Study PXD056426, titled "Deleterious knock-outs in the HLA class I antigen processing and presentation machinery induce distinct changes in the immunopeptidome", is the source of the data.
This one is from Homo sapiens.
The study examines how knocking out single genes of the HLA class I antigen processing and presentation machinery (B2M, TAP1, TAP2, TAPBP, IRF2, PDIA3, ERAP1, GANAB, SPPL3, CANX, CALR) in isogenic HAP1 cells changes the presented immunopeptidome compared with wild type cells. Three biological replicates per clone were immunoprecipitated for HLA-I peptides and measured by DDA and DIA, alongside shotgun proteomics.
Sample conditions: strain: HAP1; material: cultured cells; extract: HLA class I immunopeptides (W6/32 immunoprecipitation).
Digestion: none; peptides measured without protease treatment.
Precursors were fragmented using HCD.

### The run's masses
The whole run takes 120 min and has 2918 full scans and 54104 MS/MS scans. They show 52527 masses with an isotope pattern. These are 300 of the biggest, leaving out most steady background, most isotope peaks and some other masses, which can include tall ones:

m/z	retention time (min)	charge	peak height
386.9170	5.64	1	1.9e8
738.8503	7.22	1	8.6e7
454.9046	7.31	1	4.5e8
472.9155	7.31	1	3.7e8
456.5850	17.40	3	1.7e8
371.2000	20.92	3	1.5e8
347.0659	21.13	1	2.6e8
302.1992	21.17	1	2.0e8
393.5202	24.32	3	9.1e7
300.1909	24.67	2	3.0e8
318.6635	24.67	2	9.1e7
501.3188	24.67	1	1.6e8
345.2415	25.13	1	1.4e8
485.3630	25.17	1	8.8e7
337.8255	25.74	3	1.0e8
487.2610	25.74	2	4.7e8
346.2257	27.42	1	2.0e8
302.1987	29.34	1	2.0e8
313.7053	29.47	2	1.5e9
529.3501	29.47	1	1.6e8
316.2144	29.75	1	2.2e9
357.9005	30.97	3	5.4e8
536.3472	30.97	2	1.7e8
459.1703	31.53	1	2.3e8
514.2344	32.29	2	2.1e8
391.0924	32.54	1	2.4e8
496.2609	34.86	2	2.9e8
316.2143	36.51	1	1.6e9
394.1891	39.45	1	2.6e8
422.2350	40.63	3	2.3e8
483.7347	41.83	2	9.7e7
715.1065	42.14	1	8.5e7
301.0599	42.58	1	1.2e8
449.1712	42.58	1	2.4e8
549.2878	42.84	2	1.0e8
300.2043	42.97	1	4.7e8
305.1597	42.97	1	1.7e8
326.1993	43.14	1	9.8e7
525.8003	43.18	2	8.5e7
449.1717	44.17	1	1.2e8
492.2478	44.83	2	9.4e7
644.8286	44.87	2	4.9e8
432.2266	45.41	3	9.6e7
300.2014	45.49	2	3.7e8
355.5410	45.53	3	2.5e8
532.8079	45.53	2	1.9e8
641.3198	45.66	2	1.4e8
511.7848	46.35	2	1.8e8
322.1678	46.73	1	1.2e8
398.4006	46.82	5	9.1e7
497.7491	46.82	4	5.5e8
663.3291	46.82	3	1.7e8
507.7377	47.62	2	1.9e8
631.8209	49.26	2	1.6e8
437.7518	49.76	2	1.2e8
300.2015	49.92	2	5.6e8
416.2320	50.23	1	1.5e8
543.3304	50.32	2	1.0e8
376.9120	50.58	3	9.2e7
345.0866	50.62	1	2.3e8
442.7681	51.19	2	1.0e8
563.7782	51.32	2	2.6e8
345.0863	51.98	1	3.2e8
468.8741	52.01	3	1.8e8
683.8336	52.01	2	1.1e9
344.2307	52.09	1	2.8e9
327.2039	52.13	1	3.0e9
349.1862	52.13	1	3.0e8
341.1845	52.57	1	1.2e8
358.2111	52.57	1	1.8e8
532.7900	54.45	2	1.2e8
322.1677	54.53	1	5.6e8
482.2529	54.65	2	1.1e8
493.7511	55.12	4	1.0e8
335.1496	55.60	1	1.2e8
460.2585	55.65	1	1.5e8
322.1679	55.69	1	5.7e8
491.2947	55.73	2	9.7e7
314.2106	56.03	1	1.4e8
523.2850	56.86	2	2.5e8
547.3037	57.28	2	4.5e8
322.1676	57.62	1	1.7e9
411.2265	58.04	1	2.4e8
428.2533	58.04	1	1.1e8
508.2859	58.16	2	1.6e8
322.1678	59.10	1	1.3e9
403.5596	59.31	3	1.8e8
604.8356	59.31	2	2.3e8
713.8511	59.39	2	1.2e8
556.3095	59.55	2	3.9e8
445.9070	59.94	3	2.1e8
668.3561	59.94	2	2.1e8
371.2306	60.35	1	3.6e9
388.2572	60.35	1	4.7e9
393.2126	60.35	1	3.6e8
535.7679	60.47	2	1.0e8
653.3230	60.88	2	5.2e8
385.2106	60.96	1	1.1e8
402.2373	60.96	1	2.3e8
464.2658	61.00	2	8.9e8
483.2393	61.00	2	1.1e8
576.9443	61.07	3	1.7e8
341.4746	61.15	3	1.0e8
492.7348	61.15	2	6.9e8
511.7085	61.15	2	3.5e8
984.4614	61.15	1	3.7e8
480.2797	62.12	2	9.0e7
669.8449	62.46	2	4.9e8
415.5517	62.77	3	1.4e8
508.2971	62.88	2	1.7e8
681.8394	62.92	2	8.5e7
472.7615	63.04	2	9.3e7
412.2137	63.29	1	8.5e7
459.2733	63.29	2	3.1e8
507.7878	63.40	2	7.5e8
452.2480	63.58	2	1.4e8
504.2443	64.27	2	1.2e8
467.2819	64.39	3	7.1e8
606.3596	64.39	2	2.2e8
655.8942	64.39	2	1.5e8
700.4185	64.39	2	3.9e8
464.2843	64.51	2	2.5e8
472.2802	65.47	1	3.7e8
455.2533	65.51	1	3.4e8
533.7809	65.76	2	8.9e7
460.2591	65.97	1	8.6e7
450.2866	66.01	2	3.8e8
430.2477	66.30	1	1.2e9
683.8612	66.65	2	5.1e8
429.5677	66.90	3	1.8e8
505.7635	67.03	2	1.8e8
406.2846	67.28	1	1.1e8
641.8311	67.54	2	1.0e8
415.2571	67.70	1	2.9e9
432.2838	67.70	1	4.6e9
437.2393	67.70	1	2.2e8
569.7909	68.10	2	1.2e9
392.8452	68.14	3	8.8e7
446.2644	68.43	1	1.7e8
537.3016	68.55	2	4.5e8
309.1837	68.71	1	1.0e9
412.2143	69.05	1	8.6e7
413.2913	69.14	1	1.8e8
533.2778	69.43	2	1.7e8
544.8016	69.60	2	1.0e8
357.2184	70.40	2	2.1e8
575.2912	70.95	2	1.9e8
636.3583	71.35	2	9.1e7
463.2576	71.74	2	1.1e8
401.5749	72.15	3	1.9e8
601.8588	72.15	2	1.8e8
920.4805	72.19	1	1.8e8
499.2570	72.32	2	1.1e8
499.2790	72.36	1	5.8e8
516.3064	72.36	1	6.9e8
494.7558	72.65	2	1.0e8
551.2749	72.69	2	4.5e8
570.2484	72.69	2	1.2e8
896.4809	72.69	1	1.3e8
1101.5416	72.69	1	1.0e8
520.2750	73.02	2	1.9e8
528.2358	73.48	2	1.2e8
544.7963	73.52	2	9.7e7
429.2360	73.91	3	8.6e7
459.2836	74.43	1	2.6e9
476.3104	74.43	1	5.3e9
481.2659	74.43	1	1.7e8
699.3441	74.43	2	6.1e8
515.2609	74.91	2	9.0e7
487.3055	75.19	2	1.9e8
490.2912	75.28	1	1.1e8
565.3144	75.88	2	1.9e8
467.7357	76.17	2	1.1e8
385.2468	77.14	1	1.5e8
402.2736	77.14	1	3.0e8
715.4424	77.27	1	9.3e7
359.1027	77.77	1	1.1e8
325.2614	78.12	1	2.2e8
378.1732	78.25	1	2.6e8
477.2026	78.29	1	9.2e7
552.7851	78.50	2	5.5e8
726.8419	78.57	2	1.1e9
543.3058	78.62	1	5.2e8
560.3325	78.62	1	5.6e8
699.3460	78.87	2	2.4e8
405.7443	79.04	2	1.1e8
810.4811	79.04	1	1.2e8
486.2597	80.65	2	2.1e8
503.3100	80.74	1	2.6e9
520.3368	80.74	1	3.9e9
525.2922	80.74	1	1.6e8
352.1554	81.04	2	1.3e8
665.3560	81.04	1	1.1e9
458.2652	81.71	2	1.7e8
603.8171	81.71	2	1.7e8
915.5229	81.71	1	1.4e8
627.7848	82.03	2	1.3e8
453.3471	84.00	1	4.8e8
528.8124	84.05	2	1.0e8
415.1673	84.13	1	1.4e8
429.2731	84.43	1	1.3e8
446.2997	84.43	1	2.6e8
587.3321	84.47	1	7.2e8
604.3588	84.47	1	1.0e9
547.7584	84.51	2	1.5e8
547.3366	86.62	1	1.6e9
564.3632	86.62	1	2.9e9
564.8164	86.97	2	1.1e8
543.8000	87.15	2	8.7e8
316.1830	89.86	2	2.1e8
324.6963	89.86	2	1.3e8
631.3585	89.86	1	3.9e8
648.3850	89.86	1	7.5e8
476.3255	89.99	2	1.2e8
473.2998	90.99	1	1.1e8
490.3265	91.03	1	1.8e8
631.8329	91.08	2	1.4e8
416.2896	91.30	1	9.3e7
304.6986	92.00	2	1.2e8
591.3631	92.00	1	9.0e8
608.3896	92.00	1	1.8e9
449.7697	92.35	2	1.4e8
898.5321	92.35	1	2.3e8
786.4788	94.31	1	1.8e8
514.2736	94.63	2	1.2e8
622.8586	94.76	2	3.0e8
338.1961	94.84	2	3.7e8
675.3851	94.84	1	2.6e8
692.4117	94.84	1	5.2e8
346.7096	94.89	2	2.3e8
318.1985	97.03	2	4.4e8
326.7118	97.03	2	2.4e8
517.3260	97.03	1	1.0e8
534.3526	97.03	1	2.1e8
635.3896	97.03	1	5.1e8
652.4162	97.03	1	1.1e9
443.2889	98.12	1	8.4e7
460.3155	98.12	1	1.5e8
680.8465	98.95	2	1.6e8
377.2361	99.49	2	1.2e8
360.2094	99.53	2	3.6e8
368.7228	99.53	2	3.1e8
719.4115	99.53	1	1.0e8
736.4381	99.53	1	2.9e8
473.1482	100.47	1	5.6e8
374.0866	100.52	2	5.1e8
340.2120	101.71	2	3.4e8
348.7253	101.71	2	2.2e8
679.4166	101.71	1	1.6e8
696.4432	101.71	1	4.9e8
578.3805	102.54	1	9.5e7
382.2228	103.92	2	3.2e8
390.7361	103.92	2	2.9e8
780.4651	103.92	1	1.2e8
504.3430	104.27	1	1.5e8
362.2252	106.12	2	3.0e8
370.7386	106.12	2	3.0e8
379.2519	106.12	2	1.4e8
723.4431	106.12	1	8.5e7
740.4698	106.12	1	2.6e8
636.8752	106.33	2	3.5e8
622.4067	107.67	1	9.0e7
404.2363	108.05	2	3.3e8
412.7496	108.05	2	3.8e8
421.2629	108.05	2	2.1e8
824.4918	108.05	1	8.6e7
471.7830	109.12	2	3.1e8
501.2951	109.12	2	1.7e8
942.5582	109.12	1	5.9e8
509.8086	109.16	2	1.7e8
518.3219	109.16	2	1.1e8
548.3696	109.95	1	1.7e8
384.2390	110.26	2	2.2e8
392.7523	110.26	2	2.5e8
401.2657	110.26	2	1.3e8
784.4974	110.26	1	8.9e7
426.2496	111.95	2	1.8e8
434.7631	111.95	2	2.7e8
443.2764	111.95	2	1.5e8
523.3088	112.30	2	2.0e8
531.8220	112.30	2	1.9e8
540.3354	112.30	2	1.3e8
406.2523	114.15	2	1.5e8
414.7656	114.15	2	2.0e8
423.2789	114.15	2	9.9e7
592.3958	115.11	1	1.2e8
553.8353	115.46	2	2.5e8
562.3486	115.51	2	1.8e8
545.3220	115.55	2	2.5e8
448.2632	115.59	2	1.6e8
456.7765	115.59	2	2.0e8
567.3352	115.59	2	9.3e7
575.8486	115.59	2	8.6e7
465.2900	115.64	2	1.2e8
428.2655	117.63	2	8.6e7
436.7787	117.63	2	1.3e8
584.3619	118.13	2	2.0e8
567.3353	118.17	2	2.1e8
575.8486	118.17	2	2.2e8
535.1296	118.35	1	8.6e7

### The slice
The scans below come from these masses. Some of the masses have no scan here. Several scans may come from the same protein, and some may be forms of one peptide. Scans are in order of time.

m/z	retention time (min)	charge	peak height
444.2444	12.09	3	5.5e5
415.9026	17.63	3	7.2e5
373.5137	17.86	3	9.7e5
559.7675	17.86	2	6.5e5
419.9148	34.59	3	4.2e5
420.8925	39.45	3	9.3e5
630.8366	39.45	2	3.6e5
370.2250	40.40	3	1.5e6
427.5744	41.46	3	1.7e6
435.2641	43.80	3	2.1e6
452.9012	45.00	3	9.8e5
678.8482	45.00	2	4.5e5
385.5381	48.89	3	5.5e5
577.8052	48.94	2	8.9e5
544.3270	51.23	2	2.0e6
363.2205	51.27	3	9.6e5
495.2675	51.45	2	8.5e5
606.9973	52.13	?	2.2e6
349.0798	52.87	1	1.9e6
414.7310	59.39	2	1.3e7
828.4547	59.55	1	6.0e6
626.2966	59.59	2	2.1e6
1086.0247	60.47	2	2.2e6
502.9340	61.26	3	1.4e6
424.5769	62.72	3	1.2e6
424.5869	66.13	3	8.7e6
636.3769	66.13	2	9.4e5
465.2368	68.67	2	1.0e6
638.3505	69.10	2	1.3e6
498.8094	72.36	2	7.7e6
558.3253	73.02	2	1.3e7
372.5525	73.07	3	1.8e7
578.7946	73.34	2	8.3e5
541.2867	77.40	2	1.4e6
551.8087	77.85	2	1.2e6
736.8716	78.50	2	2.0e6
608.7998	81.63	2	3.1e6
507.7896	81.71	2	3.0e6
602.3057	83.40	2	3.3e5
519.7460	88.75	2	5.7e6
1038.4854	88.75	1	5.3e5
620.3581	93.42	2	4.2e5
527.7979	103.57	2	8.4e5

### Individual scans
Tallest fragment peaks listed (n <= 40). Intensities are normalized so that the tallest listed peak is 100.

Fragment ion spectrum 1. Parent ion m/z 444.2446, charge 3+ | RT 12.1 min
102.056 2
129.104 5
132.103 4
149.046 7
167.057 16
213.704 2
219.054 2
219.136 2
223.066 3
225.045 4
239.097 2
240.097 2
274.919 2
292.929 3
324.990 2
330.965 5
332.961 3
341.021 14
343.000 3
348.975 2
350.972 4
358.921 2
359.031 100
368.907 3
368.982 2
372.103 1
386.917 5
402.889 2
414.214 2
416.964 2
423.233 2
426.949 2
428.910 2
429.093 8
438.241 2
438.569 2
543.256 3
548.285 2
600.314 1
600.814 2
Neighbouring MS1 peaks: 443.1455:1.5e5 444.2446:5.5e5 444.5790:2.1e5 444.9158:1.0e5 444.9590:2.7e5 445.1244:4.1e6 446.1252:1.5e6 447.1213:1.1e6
Assignments: 132.10: y1 | 219.14: y2 | 414.21: b3 | 543.26: b4 | 600.31: b10++ | 548.29: b9-NH3++ | 438.24: p-H2O+++ | 438.57: p-NH3+++ | 102.06: imm E | 600.81: b10++ iso1
Best hit: REQEQKKANSL, 0.90
Source protein: Max-binding protein MNT (MNT, Q99583)

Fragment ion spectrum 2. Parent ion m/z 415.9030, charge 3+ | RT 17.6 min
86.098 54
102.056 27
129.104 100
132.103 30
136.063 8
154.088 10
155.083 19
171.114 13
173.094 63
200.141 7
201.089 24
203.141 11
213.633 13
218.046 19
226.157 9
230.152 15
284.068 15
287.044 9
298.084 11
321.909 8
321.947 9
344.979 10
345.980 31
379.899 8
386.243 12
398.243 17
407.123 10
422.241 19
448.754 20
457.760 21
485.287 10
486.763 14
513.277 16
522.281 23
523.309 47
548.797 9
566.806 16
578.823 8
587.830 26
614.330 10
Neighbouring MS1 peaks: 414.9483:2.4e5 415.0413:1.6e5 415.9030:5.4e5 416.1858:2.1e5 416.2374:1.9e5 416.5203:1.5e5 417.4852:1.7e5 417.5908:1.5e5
Assignments: 132.10: y1 | 203.14: y2 | 523.31: y9++ | 587.83: y10++ | 201.09: b2 | 522.28: b9++ | 578.82: y10-H2O++ | 513.28: b9-H2O++ | 548.80: b10-H2O++ | 173.09: a2 | 485.29: int. AREK | 86.10: imm L/I | 102.06: imm E
Best hit: AEAREKETKAL, 0.90
Source protein: Myosin-10 (MYH10, P35580) (or a close relative)

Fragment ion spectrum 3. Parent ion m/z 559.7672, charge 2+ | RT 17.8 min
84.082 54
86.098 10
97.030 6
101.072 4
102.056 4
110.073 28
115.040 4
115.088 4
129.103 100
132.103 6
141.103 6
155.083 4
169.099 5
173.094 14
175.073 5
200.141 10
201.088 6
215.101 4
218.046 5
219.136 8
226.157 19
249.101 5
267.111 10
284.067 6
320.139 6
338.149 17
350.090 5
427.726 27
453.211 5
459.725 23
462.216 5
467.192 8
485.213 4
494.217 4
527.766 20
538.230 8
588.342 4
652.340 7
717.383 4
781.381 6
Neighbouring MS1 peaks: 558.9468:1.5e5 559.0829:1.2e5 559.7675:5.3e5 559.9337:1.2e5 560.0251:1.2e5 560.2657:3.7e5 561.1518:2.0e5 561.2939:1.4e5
Assignments: 132.10: y1 | 219.14: y2 | 652.34: y6 | 781.38: y7 | 459.73: y8++ | 201.09: b2 | 338.15: b3 | 467.19: b4 | 538.23: b5 | 494.22: b9++ | 588.34: y6-CH4SO | 717.38: y7-CH4SO | 427.73: y8-CH4SO++ | 320.14: b3-H2O | 485.21: b9-H2O++ | 173.09: a2 | 527.77: p-CH4SO++ | 84.08: imm K-NH3 | 86.10: imm L/I | 102.06: imm E | 110.07: imm H
Best hit: AEHEAKM(ox)SSL, 0.99
Source protein: Uveal autoantigen with coiled-coil domains and ankyrin repeats (UACA, Q9BZF9)

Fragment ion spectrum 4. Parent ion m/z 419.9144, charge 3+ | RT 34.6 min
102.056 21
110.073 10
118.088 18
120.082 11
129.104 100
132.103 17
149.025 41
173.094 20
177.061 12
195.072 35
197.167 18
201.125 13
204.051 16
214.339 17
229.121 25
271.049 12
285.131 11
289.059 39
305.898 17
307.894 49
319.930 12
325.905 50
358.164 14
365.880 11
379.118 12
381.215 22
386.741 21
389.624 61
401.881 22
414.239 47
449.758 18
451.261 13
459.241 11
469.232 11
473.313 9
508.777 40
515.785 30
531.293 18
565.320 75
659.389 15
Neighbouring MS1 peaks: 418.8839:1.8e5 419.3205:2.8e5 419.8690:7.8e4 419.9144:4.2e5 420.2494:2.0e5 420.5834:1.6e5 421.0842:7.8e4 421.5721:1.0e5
Assignments: 118.09: y1 | 531.29: y4 | 659.39: y5 | 386.74: y6++ | 451.26: y7++ | 508.78: y8++ | 565.32: y9++ | 229.12: y2-H2O | 358.16: y3-NH3 | 469.23: b4-NH3 | 414.24: p-NH3+++ | 102.06: imm E
Best hit: KLDELKRQEV, 0.99
Source protein: Nucleobindin-2 (NUCB2, P80303) (or a close relative)

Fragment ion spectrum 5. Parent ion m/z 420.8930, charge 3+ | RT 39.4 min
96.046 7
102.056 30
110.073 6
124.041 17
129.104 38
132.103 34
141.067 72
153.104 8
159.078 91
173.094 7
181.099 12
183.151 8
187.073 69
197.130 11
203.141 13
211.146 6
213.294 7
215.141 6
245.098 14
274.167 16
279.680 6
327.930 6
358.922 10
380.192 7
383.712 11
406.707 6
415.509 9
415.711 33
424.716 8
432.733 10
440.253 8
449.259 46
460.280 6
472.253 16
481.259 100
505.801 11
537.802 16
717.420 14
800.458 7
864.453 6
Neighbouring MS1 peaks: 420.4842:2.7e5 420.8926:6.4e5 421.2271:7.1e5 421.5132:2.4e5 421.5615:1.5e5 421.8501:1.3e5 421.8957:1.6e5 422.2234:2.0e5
Assignments: 132.10: y1 | 203.14: y2 | 460.28: y4 | 717.42: y6 | 864.45: y7 | 432.73: y7++ | 481.26: y8++ | 537.80: y9++ | 187.07: b2 | 800.46: y7-CH4SO | 449.26: y8-CH4SO++ | 472.25: y8-H2O++ | 505.80: y9-CH4SO++ | 159.08: a2 | 183.15: int. LP-CO | 211.15: int. LP | 245.10: int. PM(ox) | 102.06: imm E
Best hit: GELPM(ox)KEKEAL, 0.99
Source protein: Zinc finger protein 536 (ZNF536, O15090)

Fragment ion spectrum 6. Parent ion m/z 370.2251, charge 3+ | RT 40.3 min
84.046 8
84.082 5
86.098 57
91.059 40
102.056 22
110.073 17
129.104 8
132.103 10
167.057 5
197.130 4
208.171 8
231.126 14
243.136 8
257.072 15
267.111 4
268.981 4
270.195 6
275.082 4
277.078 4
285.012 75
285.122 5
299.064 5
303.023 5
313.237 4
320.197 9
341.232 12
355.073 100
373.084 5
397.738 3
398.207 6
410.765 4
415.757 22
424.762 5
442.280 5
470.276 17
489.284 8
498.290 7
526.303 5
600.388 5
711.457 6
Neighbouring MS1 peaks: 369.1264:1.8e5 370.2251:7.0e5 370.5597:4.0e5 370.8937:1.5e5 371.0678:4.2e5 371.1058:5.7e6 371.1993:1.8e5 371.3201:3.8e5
Assignments: 132.10: y1 | 398.21: y3 | 526.30: y4 | 320.20: y5++ | 270.20: b2 | 341.23: b3 | 470.28: b4 | 711.46: b6 | 424.76: b7++ | 489.28: b8++ | 243.14: y2-H2O | 415.76: b7-H2O++ | 313.24: a3 | 442.28: a4 | 84.05: imm E-H2O | 84.08: imm K-NH3 | 86.10: imm L/I | 102.06: imm E | 110.07: imm H
Best hit: RLAELKHEL, 0.99
Source protein: Max-binding protein MNT (MNT, Q99583)

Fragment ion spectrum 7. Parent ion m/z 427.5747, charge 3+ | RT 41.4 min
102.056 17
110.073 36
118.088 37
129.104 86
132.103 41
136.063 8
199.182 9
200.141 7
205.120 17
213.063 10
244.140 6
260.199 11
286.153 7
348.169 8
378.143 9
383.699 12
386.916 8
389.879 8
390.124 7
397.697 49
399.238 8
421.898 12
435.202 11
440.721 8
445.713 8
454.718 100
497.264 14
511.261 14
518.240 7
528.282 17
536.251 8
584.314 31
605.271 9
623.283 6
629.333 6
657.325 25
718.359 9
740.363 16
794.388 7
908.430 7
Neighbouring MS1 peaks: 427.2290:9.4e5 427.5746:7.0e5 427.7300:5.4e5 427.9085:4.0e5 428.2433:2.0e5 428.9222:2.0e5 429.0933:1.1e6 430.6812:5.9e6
Assignments: 132.10: y1 | 260.20: y2 | 794.39: b6 | 397.70: b6++ | 908.43: b7 | 454.72: b7++ | 511.26: b8++ | 445.71: b7-H2O++ | 102.06: a1 | 421.90: p-NH3+++
Best hit: EIMEKYNIKL, 0.85
Source protein: Complement factor H-related protein 2 (CFHR2, P36980)

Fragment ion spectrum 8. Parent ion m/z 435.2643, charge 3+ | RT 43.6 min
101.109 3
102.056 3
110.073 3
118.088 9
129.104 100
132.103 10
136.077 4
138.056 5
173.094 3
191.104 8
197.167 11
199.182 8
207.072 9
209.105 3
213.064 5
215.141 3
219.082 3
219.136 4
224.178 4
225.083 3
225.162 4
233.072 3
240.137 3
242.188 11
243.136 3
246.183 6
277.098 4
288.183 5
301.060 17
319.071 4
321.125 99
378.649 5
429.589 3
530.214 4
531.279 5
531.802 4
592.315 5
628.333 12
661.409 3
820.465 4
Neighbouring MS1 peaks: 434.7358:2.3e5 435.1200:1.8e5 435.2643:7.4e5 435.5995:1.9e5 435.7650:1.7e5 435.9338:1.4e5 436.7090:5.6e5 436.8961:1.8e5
Assignments: 118.09: y1 | 246.18: y2 | 820.47: y7 | 531.80: y9++ | 242.19: b2 | 224.18: b2-H2O | 225.16: b2-NH3 | 101.11: a1 | 429.59: p-NH3+++ | 102.06: imm E
Best hit: KIIEKDAM(ox)IKV, 0.90
Source protein: Angiomotin-like protein 1 (AMOTL1, Q8IY63)

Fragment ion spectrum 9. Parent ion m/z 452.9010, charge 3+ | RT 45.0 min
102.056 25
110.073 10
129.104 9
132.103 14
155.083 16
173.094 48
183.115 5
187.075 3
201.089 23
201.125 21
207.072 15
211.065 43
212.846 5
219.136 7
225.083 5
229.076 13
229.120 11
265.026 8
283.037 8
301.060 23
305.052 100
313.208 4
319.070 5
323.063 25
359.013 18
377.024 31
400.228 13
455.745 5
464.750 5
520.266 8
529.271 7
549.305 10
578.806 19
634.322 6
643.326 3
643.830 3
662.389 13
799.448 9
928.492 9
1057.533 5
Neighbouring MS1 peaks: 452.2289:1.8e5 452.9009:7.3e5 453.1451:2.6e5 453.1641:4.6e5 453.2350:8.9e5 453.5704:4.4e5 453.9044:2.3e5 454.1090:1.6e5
Assignments: 132.10: y1 | 219.14: y2 | 549.31: y5 | 662.39: y6 | 799.45: y7 | 400.23: y7++ | 928.49: y8 | 464.75: y8++ | 1057.53: y9 | 529.27: y9++ | 578.81: y10++ | 643.33: y11++ | 201.09: b2 | 201.13: y2-H2O | 455.75: y8-H2O++ | 520.27: y9-H2O++ | 634.32: y11-H2O++ | 173.09: a2 | 102.06: imm E | 110.07: imm H | 643.83: y11++ iso1
Best hit: AEVEEHLRSSSL, 0.99
Source protein: Ketimine reductase mu-crystallin (CRYM, Q14894)

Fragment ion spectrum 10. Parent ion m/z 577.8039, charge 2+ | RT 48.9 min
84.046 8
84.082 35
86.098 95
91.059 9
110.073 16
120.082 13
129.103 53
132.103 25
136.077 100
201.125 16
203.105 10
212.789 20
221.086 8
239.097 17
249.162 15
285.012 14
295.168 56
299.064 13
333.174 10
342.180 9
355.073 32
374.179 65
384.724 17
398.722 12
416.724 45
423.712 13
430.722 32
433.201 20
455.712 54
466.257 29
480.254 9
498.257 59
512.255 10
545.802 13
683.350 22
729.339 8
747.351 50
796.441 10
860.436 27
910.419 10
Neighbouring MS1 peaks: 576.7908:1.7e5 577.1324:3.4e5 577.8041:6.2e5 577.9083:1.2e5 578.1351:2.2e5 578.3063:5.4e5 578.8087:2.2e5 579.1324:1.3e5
Assignments: 132.10: y1 | 295.17: y2 | 747.35: b6 | 374.18: b6++ | 860.44: b7 | 430.72: b7++ | 512.26: b8++ | 683.35: b6-CH4SO | 729.34: b6-H2O | 796.44: b7-CH4SO | 545.80: p-CH4SO++ | 84.05: imm E-H2O | 84.08: imm K-NH3 | 86.10: imm L/I | 136.08: imm Y
Best hit: REKM(ox)ADIYL, 0.90
Source protein: Tetratricopeptide repeat protein 21B (TTC21B, Q7Z4L5)

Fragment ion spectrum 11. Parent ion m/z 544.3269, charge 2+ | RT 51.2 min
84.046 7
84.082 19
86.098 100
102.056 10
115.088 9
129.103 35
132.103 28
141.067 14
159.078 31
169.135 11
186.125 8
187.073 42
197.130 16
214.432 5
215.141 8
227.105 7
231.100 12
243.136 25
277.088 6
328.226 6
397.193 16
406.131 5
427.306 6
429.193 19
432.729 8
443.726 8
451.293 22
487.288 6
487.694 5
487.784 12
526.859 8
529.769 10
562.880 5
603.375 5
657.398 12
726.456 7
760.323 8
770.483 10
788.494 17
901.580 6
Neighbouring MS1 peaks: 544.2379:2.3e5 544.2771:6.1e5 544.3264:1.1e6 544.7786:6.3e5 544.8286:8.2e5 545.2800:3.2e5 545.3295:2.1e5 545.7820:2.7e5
Assignments: 132.10: y1 | 603.38: y5 | 788.49: y7 | 901.58: y8 | 451.29: y8++ | 187.07: b2 | 726.46: b7 | 243.14: y2-H2O | 770.48: y7-H2O | 159.08: a2 | 186.13: int. GK | 197.13: int. IT-H2O | 215.14: int. IT | 231.10: int. TE | 427.31: int. LGKK | 84.05: imm E-H2O | 84.08: imm K-NH3 | 86.10: imm L/I | 102.06: imm E
Best hit: GELGKKITEL, 0.99
Source protein: Uveal autoantigen with coiled-coil domains and ankyrin repeats (UACA, Q9BZF9)

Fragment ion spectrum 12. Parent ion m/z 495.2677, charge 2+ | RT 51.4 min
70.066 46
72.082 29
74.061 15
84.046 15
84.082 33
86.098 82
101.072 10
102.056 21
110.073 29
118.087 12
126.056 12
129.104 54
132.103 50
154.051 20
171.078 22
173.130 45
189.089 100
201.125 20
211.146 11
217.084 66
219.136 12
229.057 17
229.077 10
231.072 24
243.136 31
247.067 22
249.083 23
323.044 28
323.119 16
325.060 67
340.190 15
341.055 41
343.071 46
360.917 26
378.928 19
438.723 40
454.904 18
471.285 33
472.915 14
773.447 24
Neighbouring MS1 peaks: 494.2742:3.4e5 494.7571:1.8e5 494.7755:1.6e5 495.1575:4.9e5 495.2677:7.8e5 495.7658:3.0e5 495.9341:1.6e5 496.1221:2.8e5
Assignments: 132.10: y1 | 471.29: y4 | 773.45: y7 | 217.08: b2 | 243.14: y2-H2O | 189.09: a2 | 340.19: int. PIE | 70.07: imm P | 84.05: imm E-H2O | 84.08: imm K-NH3 | 86.10: imm L/I | 102.06: imm E
Best hit: SESSKPIEL, 0.90
Source protein: Glutamine and serine-rich protein 1 (QSER1, Q2KHR3)

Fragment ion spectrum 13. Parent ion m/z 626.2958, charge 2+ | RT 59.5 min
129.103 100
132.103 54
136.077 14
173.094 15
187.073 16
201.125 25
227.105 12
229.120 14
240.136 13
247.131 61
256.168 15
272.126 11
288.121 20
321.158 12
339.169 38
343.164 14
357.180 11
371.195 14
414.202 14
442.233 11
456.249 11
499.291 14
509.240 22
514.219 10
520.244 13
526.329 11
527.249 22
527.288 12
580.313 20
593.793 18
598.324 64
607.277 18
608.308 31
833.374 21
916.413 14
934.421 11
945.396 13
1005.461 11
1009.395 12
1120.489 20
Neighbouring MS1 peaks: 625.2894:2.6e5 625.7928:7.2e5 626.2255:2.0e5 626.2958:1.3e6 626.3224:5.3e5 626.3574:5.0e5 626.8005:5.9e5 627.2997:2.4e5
Assignments: 132.10: y1 | 247.13: y2 | 520.24: b4 | 607.28: b5 | 833.37: b7 | 934.42: b8 | 1005.46: b9 | 1120.49: b10 | 229.12: y2-H2O | 240.14: b2-H2O | 916.41: b8-H2O | 288.12: int. TAD | 514.22: int. PETAD
Best hit: KEFDSPETADL, 0.99
Source protein: RCC1 and BTB domain-containing protein 1 (RCBTB1, Q8NDN9)

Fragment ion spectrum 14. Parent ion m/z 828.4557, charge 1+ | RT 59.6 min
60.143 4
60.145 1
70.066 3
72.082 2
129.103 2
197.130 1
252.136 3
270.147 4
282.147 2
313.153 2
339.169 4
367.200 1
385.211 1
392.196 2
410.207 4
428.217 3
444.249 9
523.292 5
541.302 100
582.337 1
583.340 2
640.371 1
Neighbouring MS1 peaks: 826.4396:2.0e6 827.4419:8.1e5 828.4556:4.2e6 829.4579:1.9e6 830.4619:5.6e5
Assignments: 444.25: y5 | 541.30: y6 | 640.37: y7 | 385.21: b4 | 523.29: y6-H2O | 367.20: b4-H2O | 197.13: int. VP | 252.14: int. PPG | 313.15: int. PGSA | 339.17: int. PPGS | 410.21: int. PPGSA | 70.07: imm P | 72.08: imm V
Best hit: TSVPPGSAL, 0.80
Source protein: Histone-lysine N-methyltransferase SETD2 (SETD2, Q9BYW2), if the peptide is right

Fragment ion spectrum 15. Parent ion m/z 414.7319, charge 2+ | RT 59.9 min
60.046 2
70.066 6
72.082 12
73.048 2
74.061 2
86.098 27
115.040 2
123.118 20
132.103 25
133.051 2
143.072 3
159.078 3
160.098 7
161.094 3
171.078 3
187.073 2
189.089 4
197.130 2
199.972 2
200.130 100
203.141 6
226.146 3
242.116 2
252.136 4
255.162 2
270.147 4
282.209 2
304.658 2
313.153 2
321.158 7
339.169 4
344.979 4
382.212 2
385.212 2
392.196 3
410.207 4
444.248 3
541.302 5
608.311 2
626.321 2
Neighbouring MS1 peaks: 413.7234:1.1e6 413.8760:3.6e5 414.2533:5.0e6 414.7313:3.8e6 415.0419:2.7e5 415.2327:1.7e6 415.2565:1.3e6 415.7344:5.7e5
Assignments: 132.10: y1 | 203.14: y2 | 444.25: y5 | 541.30: y6 | 189.09: b2 | 385.21: b4 | 626.32: b7 | 171.08: b2-H2O | 270.15: b3-H2O | 608.31: b7-H2O | 74.06: a1 | 161.09: a2 | 242.12: int. PGS | 252.14: int. PPG | 313.15: int. PGSA | 339.17: int. PPGS | 410.21: int. PPGSA | 60.05: imm S | 70.07: imm P | 72.08: imm V | 86.10: imm L/I
Best hit: TSVPPGSAL, 0.99
Source protein: Histone-lysine N-methyltransferase SETD2 (SETD2, Q9BYW2)

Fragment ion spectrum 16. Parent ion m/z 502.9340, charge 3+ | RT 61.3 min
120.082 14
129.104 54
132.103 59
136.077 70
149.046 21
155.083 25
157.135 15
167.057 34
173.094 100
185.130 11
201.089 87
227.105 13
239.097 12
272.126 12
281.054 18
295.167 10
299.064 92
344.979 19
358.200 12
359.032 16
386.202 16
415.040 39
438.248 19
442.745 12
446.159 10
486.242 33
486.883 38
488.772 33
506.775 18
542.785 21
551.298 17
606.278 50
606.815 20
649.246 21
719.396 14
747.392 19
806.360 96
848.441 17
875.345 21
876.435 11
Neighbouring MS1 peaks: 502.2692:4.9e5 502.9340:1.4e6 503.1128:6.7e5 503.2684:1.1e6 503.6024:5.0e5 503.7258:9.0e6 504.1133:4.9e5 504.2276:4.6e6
Assignments: 132.10: y1 | 295.17: y2 | 201.09: b2 | 551.30: b5 | 486.24: b9++ | 542.79: b10++ | 606.82: b11++ | 173.09: a2 | 136.08: imm Y
Best hit: AEPRPPHGELQYL, 0.99
Source protein: Thymidylate synthase (TYMS, P04818)

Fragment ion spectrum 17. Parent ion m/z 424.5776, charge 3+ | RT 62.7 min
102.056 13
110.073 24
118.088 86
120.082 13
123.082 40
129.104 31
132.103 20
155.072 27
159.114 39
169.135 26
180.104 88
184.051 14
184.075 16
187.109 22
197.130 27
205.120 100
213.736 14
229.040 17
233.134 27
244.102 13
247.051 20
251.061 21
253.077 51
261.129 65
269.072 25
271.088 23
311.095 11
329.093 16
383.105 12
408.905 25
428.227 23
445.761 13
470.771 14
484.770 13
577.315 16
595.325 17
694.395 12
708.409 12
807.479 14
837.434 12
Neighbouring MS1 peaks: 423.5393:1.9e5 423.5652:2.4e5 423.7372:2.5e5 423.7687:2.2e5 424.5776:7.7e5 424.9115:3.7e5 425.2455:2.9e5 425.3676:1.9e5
Assignments: 118.09: y1 | 205.12: y2 | 261.13: b2 | 428.23: b7++ | 484.77: b8++ | 187.11: y2-H2O | 197.13: b2-CH4SO | 837.43: b7-H2O | 233.13: a2 | 102.06: imm E | 110.07: imm H
Best hit: IM(ox)LSEKHLVSV, 0.99
Source protein: BTB/POZ domain-containing protein KCTD3 (KCTD3, Q9Y597)

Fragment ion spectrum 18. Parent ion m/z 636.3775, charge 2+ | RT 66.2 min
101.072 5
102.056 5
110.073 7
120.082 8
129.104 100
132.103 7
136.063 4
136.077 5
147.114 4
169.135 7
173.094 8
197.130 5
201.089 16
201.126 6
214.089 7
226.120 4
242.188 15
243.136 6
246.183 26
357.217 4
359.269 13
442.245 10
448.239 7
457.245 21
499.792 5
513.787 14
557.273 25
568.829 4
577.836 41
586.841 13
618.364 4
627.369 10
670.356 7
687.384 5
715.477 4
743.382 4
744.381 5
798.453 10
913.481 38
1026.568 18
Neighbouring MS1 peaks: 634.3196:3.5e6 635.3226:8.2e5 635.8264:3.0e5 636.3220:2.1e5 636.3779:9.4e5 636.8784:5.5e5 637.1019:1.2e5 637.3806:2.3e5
Assignments: 246.18: y2 | 359.27: y3 | 715.48: y6 | 442.25: b4 | 557.27: b5 | 670.36: b6 | 798.45: b7 | 913.48: b8 | 457.25: b8++ | 1026.57: b9 | 513.79: b9++ | 577.84: b10++ | 448.24: b8-H2O++ | 568.83: b10-H2O++ | 627.37: p-H2O++ | 242.19: int. IK | 357.22: int. DIK
Best hit: RGLDDIKDLKV, 0.99
Source protein: Helicase MOV-10 (MOV10, Q9HCE1)

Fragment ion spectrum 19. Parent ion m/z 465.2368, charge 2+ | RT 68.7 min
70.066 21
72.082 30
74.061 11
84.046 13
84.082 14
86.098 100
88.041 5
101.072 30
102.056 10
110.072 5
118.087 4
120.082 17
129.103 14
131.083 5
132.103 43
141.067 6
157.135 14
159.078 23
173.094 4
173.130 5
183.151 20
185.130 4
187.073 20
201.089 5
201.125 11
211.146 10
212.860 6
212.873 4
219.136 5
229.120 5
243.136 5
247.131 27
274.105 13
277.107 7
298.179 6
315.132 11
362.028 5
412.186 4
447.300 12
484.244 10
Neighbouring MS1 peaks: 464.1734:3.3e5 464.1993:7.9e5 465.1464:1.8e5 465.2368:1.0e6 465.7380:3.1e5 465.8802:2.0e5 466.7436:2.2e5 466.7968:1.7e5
Assignments: 132.10: y1 | 247.13: y2 | 187.07: b2 | 315.13: b3 | 412.19: b4 | 229.12: y2-H2O | 159.08: a2 | 173.13: int. IS-CO | 183.15: int. PI-CO | 201.13: int. IS | 211.15: int. PI | 274.11: int. SAD | 298.18: int. PIS | 484.24: int. PISAD | 70.07: imm P | 84.05: imm E-H2O | 86.10: imm L/I | 88.04: imm D | 101.07: imm Q | 102.06: imm E
Best hit: GEQPISADL, 0.99
Source protein: Son of sevenless homolog 2 (SOS2, Q07890)

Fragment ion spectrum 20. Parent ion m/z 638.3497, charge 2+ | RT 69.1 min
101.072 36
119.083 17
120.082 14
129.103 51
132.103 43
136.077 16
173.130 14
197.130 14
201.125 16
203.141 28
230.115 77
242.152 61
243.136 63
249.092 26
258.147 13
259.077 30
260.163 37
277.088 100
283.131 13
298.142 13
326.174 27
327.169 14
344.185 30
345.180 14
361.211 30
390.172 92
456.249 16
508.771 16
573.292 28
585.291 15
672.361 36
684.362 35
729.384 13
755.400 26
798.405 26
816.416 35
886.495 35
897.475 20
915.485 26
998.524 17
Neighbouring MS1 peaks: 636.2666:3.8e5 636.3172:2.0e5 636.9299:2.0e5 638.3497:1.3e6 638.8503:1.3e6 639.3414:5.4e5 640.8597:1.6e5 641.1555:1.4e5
Assignments: 132.10: y1 | 260.16: y2 | 361.21: y3 | 258.15: b2 | 573.29: b5 | 672.36: b6 | 729.38: b7 | 816.42: b8 | 915.49: b9 | 508.77: b10++ | 242.15: y2-H2O | 243.14: y2-NH3 | 344.19: y3-NH3 | 798.41: b8-H2O | 897.48: b9-H2O | 998.52: b10-H2O | 345.18: int. GSVT | 101.07: imm Q
Best hit: KEESVVGSVTQL, 0.99
Source protein: Glutamine and serine-rich protein 1 (QSER1, Q2KHR3)

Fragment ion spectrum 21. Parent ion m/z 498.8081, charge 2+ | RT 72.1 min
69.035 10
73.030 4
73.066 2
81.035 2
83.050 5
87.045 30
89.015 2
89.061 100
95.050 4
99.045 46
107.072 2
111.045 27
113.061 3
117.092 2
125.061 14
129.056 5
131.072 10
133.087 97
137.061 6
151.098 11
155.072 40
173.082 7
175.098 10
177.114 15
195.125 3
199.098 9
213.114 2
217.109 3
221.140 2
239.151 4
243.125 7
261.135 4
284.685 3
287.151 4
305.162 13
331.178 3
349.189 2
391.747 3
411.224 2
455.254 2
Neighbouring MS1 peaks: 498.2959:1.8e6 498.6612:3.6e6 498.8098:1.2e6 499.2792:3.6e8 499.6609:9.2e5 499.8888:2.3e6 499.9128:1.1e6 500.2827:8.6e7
Assignments: none
Best hit: not identified

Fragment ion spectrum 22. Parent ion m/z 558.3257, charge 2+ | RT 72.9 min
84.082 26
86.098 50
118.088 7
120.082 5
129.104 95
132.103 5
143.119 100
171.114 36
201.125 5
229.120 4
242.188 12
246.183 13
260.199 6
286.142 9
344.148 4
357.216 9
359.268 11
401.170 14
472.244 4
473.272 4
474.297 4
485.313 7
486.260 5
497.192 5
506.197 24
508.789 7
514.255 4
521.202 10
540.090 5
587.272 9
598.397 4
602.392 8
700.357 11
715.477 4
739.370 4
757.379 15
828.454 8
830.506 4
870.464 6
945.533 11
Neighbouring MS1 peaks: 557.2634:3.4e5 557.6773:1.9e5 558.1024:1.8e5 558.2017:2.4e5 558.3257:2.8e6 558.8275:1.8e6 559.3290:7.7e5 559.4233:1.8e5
Relative to scan 18, this peptide measures about 156.10 Da lighter. Recurring here: scan 18's y2, y3 and y6. Shifted by that mass: scan 18's b4 to 286.14 (b3 here), b5 to 401.17 (b4 here), b6 to 514.26 (b5 here), b8 to 757.38 (b7 here), b9 to 870.46 (b8 here).
Assignments: 118.09: y1 | 246.18: y2 | 359.27: y3 | 474.30: y4 | 602.39: y5 | 715.48: y6 | 830.51: y7 | 945.53: y8 | 473.27: y8++ | 171.11: b2 | 286.14: b3 | 401.17: b4 | 514.26: b5 | 757.38: b7 | 870.46: b8 | 739.37: b7-H2O | 143.12: a2 | 486.26: a5 | 201.13: int. LD-CO | 229.12: int. LD | 242.19: int. IK | 344.15: int. LDD | 357.22: int. DIK | 472.24: int. DDIK | 485.31: int. KDLK | 84.08: imm K-NH3 | 86.10: imm L/I
Best hit: GLDDIKDLKV, 0.99
Source protein: Helicase MOV-10 (MOV10, Q9HCE1)

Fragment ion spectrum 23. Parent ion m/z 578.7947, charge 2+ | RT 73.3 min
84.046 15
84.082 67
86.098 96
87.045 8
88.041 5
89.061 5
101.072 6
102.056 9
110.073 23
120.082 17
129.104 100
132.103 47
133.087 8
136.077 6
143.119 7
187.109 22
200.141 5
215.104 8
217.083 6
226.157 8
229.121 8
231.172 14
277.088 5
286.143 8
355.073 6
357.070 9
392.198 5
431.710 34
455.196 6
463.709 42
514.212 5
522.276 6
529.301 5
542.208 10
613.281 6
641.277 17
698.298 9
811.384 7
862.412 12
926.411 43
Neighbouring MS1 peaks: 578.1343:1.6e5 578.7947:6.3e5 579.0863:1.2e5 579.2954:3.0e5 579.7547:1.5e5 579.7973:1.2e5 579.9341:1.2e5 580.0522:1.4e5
Assignments: 132.10: y1 | 231.17: y2 | 277.09: b2 | 542.21: b4 | 641.28: b5 | 698.30: b6 | 811.38: b7 | 926.41: b8 | 463.71: b8++ | 862.41: b8-CH4SO | 455.20: b8-NH3++ | 514.21: a4 | 613.28: a5 | 187.11: int. DV-CO | 215.10: int. DV | 229.12: int. ID | 286.14: int. GID | 84.05: imm E-H2O | 86.10: imm L/I | 88.04: imm D | 101.07: imm Q | 102.06: imm E | 110.07: imm H
Best hit: M(ox)EQHVGIDVL, 0.99
Source protein: Phospholipid-transporting ATPase IH (ATP11A, P98196)

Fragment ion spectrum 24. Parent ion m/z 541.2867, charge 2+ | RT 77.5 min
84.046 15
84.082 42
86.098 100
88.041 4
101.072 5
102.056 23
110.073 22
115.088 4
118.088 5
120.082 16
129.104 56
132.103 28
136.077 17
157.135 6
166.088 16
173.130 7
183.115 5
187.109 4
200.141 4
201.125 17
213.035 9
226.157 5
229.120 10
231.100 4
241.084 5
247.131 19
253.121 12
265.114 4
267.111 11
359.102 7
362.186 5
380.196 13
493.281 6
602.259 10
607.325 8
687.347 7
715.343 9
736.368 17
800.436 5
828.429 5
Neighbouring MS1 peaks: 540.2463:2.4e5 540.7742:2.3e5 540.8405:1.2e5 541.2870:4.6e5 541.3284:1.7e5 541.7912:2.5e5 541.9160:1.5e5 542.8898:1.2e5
Assignments: 132.10: y1 | 247.13: y2 | 267.11: b2 | 380.20: b3 | 493.28: b4 | 607.33: b5 | 736.37: b6 | 229.12: y2-H2O | 362.19: b3-H2O | 84.05: imm E-H2O | 86.10: imm L/I | 88.04: imm D | 102.06: imm E | 110.07: imm H
Best hit: HEILNEVDL, 0.99
Source protein: Glycerol-3-phosphate dehydrogenase, mitochondrial (GPD2, P43304)

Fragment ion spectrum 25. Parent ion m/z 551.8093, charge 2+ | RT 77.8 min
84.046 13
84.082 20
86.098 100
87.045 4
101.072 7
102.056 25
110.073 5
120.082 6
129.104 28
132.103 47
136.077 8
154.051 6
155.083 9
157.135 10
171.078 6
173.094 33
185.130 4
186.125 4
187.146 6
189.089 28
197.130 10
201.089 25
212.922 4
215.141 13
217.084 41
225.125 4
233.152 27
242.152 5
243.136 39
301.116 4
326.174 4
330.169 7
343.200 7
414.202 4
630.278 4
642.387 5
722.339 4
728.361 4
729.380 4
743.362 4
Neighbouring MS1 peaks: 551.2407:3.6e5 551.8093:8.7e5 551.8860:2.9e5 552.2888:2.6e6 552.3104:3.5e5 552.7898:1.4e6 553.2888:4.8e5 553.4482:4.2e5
Assignments: 132.10: y1 | 201.09: b2 | 729.38: b7 | 243.14: y2-H2O | 173.09: a2 | 186.13: int. GK | 187.15: int. TL-CO | 197.13: int. TL-H2O | 215.14: int. TL | 84.05: imm E-H2O | 84.08: imm K-NH3 | 86.10: imm L/I | 102.06: imm E
Best hit: AEEGKTLLEL, 0.90
Source protein: Sarcoplasmic/endoplasmic reticulum calcium ATPase 2 (ATP2A2, P16615)

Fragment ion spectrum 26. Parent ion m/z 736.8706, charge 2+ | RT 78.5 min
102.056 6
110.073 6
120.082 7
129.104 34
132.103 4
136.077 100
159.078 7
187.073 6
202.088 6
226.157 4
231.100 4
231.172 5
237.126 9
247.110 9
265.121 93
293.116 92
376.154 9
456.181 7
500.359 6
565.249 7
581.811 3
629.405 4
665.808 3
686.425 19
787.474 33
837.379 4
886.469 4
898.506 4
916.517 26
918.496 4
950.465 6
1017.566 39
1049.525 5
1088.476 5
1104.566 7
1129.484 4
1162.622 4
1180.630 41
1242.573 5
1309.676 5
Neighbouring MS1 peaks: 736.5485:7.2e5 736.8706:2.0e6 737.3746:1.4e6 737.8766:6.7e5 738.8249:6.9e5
Assignments: 132.10: y1 | 231.17: y2 | 500.36: y4 | 629.41: y5 | 686.43: y6 | 787.47: y7 | 916.52: y8 | 1017.57: y9 | 1180.63: y10 | 1309.68: y11 | 293.12: b2 | 456.18: b3 | 1129.48: b9 | 565.25: b9++ | 1242.57: b10 | 898.51: y8-H2O | 1162.62: y10-H2O | 581.81: y10-H2O++ | 265.12: a2 | 159.08: int. TG | 187.07: int. GE | 231.10: int. TE | 102.06: imm E | 136.08: imm Y
Best hit: YEYTETGERLVL, 0.90
Source protein: Mitogen-activated protein kinase kinase kinase 6 (MAP3K6, O95382)

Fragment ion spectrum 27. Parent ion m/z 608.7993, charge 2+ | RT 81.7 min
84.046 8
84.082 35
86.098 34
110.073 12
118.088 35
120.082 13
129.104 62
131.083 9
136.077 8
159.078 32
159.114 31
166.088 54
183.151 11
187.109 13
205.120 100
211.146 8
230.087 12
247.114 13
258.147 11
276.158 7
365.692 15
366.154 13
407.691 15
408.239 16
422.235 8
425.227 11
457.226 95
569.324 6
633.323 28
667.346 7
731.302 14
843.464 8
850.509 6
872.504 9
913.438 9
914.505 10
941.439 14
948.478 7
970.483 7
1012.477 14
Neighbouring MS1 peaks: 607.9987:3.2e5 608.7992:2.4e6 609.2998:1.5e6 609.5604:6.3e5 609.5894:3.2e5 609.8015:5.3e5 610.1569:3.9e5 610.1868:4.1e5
Assignments: none
Best hit: unknown

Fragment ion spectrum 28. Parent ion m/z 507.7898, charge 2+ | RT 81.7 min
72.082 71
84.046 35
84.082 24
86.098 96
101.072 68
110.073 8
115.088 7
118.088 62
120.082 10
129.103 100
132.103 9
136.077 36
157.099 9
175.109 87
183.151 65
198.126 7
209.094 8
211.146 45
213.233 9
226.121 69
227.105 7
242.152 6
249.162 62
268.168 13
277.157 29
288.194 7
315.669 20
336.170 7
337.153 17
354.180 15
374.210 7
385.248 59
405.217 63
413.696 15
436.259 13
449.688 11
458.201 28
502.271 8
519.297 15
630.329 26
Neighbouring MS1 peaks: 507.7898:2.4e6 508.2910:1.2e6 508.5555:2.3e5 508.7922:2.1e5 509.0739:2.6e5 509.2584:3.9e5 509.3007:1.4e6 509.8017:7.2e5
Assignments: 118.09: y1 | 175.11: y2 | 288.19: y3 | 385.25: y4 | 277.16: b2 | 405.22: b3 | 502.27: b4 | 630.33: b5 | 157.10: y2-H2O | 249.16: a2 | 183.15: int. PL-CO | 198.13: int. QP-CO | 211.15: int. PL | 226.12: int. QP | 242.15: int. IQ | 268.17: int. PLG | 354.18: int. QPQ | 436.26: int. PQPL | 72.08: imm V | 84.05: imm Q-NH3 | 86.10: imm L/I | 101.07: imm Q | 136.08: imm Y
Best hit: YIQPQPLGV, 0.99
Source protein: Aldehyde dehydrogenase family 3 member A2 (ALDH3A2, P51648)

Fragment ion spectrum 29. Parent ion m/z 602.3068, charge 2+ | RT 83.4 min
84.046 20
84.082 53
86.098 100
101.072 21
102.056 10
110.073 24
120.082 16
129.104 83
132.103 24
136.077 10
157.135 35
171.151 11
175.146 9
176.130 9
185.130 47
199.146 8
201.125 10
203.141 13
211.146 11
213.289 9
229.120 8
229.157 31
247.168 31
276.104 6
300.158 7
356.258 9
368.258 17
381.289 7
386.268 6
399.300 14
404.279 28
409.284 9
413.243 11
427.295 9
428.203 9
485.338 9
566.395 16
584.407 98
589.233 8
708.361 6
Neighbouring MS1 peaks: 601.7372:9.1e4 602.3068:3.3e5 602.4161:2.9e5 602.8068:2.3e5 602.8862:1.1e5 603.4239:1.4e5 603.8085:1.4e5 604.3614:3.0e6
Assignments: 132.10: y1 | 203.14: y2 | 185.13: b2 | 413.24: b4 | 708.36: b7-H2O | 157.14: a2 | 300.16: int. ALD | 589.23: int. PDTM(ox)Q | 84.05: imm Q-NH3 | 86.10: imm L/I | 101.07: imm Q
Best hit: IALDPDTM(ox)QAL, 0.90
Source protein: Glutamine and serine-rich protein 1 (QSER1, Q2KHR3)

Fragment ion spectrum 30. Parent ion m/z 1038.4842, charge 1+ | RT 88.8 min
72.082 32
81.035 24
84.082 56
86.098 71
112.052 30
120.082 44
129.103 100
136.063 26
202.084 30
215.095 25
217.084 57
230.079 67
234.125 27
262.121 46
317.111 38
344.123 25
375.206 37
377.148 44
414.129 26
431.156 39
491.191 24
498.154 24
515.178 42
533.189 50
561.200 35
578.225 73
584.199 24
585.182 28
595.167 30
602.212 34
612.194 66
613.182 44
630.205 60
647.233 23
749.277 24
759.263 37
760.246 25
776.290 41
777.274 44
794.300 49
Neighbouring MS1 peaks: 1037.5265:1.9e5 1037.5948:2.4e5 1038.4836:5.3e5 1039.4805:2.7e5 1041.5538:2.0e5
Assignments: 217.08: b2 | 533.19: b5 | 647.23: b6 | 794.30: b7 | 515.18: b5-H2O | 630.21: b6-NH3 | 776.29: b7-H2O | 777.27: b7-NH3 | 317.11: int. SND | 344.12: int. NDN | 375.21: int. NFL | 377.15: int. DNF | 431.16: int. SNDN | 491.19: int. NDNF | 86.10: imm L/I | 120.08: imm F
Best hit: SESNDNFLL, 0.99
Source protein: BBSome complex member BBS7 (BBS7, Q8IWZ6)

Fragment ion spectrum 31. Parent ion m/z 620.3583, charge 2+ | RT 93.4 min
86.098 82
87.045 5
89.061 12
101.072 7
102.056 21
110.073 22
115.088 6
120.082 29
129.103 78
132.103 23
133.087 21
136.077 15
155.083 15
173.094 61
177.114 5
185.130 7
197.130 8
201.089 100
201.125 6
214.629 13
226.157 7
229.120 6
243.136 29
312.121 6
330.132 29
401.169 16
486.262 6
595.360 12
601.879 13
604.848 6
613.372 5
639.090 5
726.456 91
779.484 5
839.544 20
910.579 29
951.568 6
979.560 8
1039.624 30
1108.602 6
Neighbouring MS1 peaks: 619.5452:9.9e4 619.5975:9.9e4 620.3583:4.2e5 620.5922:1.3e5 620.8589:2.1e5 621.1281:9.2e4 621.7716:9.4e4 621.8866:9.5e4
Assignments: 132.10: y1 | 726.46: y6 | 839.54: y7 | 910.58: y8 | 1039.62: y9 | 201.09: b2 | 330.13: b3 | 401.17: b4 | 979.56: b9 | 1108.60: b10 | 243.14: y2-H2O | 312.12: b3-H2O | 173.09: a2 | 951.57: a9 | 185.13: int. AL | 201.13: int. VE-CO | 229.12: int. VE | 595.36: int. PRIVE | 86.10: imm L/I | 102.06: imm E
Best hit: AEEALPRIVEL, 0.99
Source protein: Glycerol-3-phosphate dehydrogenase, mitochondrial (GPD2, P43304)

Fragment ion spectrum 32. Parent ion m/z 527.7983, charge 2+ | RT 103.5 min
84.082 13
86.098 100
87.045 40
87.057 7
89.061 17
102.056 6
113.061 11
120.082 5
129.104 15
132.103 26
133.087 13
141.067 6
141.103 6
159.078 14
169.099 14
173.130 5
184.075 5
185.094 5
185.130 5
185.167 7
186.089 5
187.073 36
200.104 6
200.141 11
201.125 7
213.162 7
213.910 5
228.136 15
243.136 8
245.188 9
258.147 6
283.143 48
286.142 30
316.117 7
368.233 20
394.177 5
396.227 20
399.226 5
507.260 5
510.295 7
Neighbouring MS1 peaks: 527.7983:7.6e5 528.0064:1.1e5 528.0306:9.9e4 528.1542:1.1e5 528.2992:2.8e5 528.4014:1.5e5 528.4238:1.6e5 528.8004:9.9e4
Assignments: 132.10: y1 | 245.19: y2 | 187.07: b2 | 286.14: b3 | 399.23: b4 | 510.30: y5-NH3 | 159.08: a2 | 258.15: a3 | 283.14: int. PAN | 396.23: int. PANL | 86.10: imm L/I | 87.06: imm N | 102.06: imm E
Best hit: GEVLEPANLL, 0.99
Source protein: V-type proton ATPase subunit D (ATP6V1D, Q9Y5K8)

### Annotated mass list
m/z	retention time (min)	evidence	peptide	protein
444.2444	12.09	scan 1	REQEQKKANSL	MNT
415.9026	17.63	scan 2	AEAREKETKAL	MYH10 (or a close relative)
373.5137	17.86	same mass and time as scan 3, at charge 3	AEHEAKM(ox)SSL	UACA
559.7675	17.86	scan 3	AEHEAKM(ox)SSL	UACA
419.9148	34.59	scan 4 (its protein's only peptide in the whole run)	KLDELKRQEV	NUCB2 (or a close relative) (rests on one peptide)
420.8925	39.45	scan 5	GELPM(ox)KEKEAL	ZNF536
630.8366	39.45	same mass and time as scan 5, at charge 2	GELPM(ox)KEKEAL	ZNF536
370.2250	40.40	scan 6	RLAELKHEL	MNT
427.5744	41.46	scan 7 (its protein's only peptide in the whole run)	EIMEKYNIKL	CFHR2 (rests on one peptide)
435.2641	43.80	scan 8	KIIEKDAM(ox)IKV	AMOTL1
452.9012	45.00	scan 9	AEVEEHLRSSSL	CRYM
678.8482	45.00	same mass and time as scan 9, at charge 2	AEVEEHLRSSSL	CRYM
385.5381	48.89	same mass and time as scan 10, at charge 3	REKM(ox)ADIYL	TTC21B
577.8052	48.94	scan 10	REKM(ox)ADIYL	TTC21B
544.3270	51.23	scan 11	GELGKKITEL	UACA
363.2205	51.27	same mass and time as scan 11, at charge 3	GELGKKITEL	UACA
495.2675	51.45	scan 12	SESSKPIEL	QSER1
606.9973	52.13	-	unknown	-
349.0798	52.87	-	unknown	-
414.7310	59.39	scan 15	TSVPPGSAL	SETD2
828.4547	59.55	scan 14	TSVPPGSAL (uncertain)	SETD2, if the peptide is right
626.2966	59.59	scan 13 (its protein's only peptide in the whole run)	KEFDSPETADL	RCBTB1 (rests on one peptide)
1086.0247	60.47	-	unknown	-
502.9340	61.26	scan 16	AEPRPPHGELQYL	TYMS
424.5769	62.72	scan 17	IM(ox)LSEKHLVSV	KCTD3
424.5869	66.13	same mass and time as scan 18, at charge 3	RGLDDIKDLKV	MOV10
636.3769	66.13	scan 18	RGLDDIKDLKV	MOV10
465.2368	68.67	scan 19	GEQPISADL	SOS2
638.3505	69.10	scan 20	KEESVVGSVTQL	QSER1
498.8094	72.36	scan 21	unknown	-
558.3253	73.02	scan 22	GLDDIKDLKV	MOV10
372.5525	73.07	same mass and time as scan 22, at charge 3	GLDDIKDLKV	MOV10
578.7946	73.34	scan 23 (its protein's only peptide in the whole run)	M(ox)EQHVGIDVL	ATP11A (rests on one peptide)
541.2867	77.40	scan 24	HEILNEVDL	GPD2
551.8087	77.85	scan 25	AEEGKTLLEL	ATP2A2
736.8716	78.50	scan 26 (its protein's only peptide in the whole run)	YEYTETGERLVL	MAP3K6 (rests on one peptide)
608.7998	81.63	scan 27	unknown	-
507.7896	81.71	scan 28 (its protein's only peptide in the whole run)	YIQPQPLGV	ALDH3A2 (rests on one peptide)
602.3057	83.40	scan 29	IALDPDTM(ox)QAL	QSER1
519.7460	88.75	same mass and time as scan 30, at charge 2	SESNDNFLL	BBS7
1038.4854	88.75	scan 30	SESNDNFLL	BBS7
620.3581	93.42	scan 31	AEEALPRIVEL	GPD2
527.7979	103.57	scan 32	GEVLEPANLL	ATP6V1D

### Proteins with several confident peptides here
- Scans 1 and 6: 2 peptides of Max-binding protein MNT (MNT, Q99583). These scans cover residues 36-46 and 295-303 of its 582 residues.
- Scans 3 and 11: 2 peptides of Uveal autoantigen with coiled-coil domains and ankyrin repeats (UACA, Q9BZF9). These scans cover residues 699-708 and 926-935 of its 1416 residues.
- Scans 12, 20 and 29: 3 peptides of Glutamine and serine-rich protein 1 (QSER1, Q2KHR3). These scans cover residues 631-642, 1312-1320 and 1559-1569 of its 1735 residues.
- Scans 18 and 22: 2 peptides of Helicase MOV-10 (MOV10, Q9HCE1). These scans cover residues 852-862 of its 1003 residues.
- Scans 24 and 31: 2 peptides of Glycerol-3-phosphate dehydrogenase, mitochondrial (GPD2, P43304). These scans cover residues 566-576 and 665-673 of its 727 residues.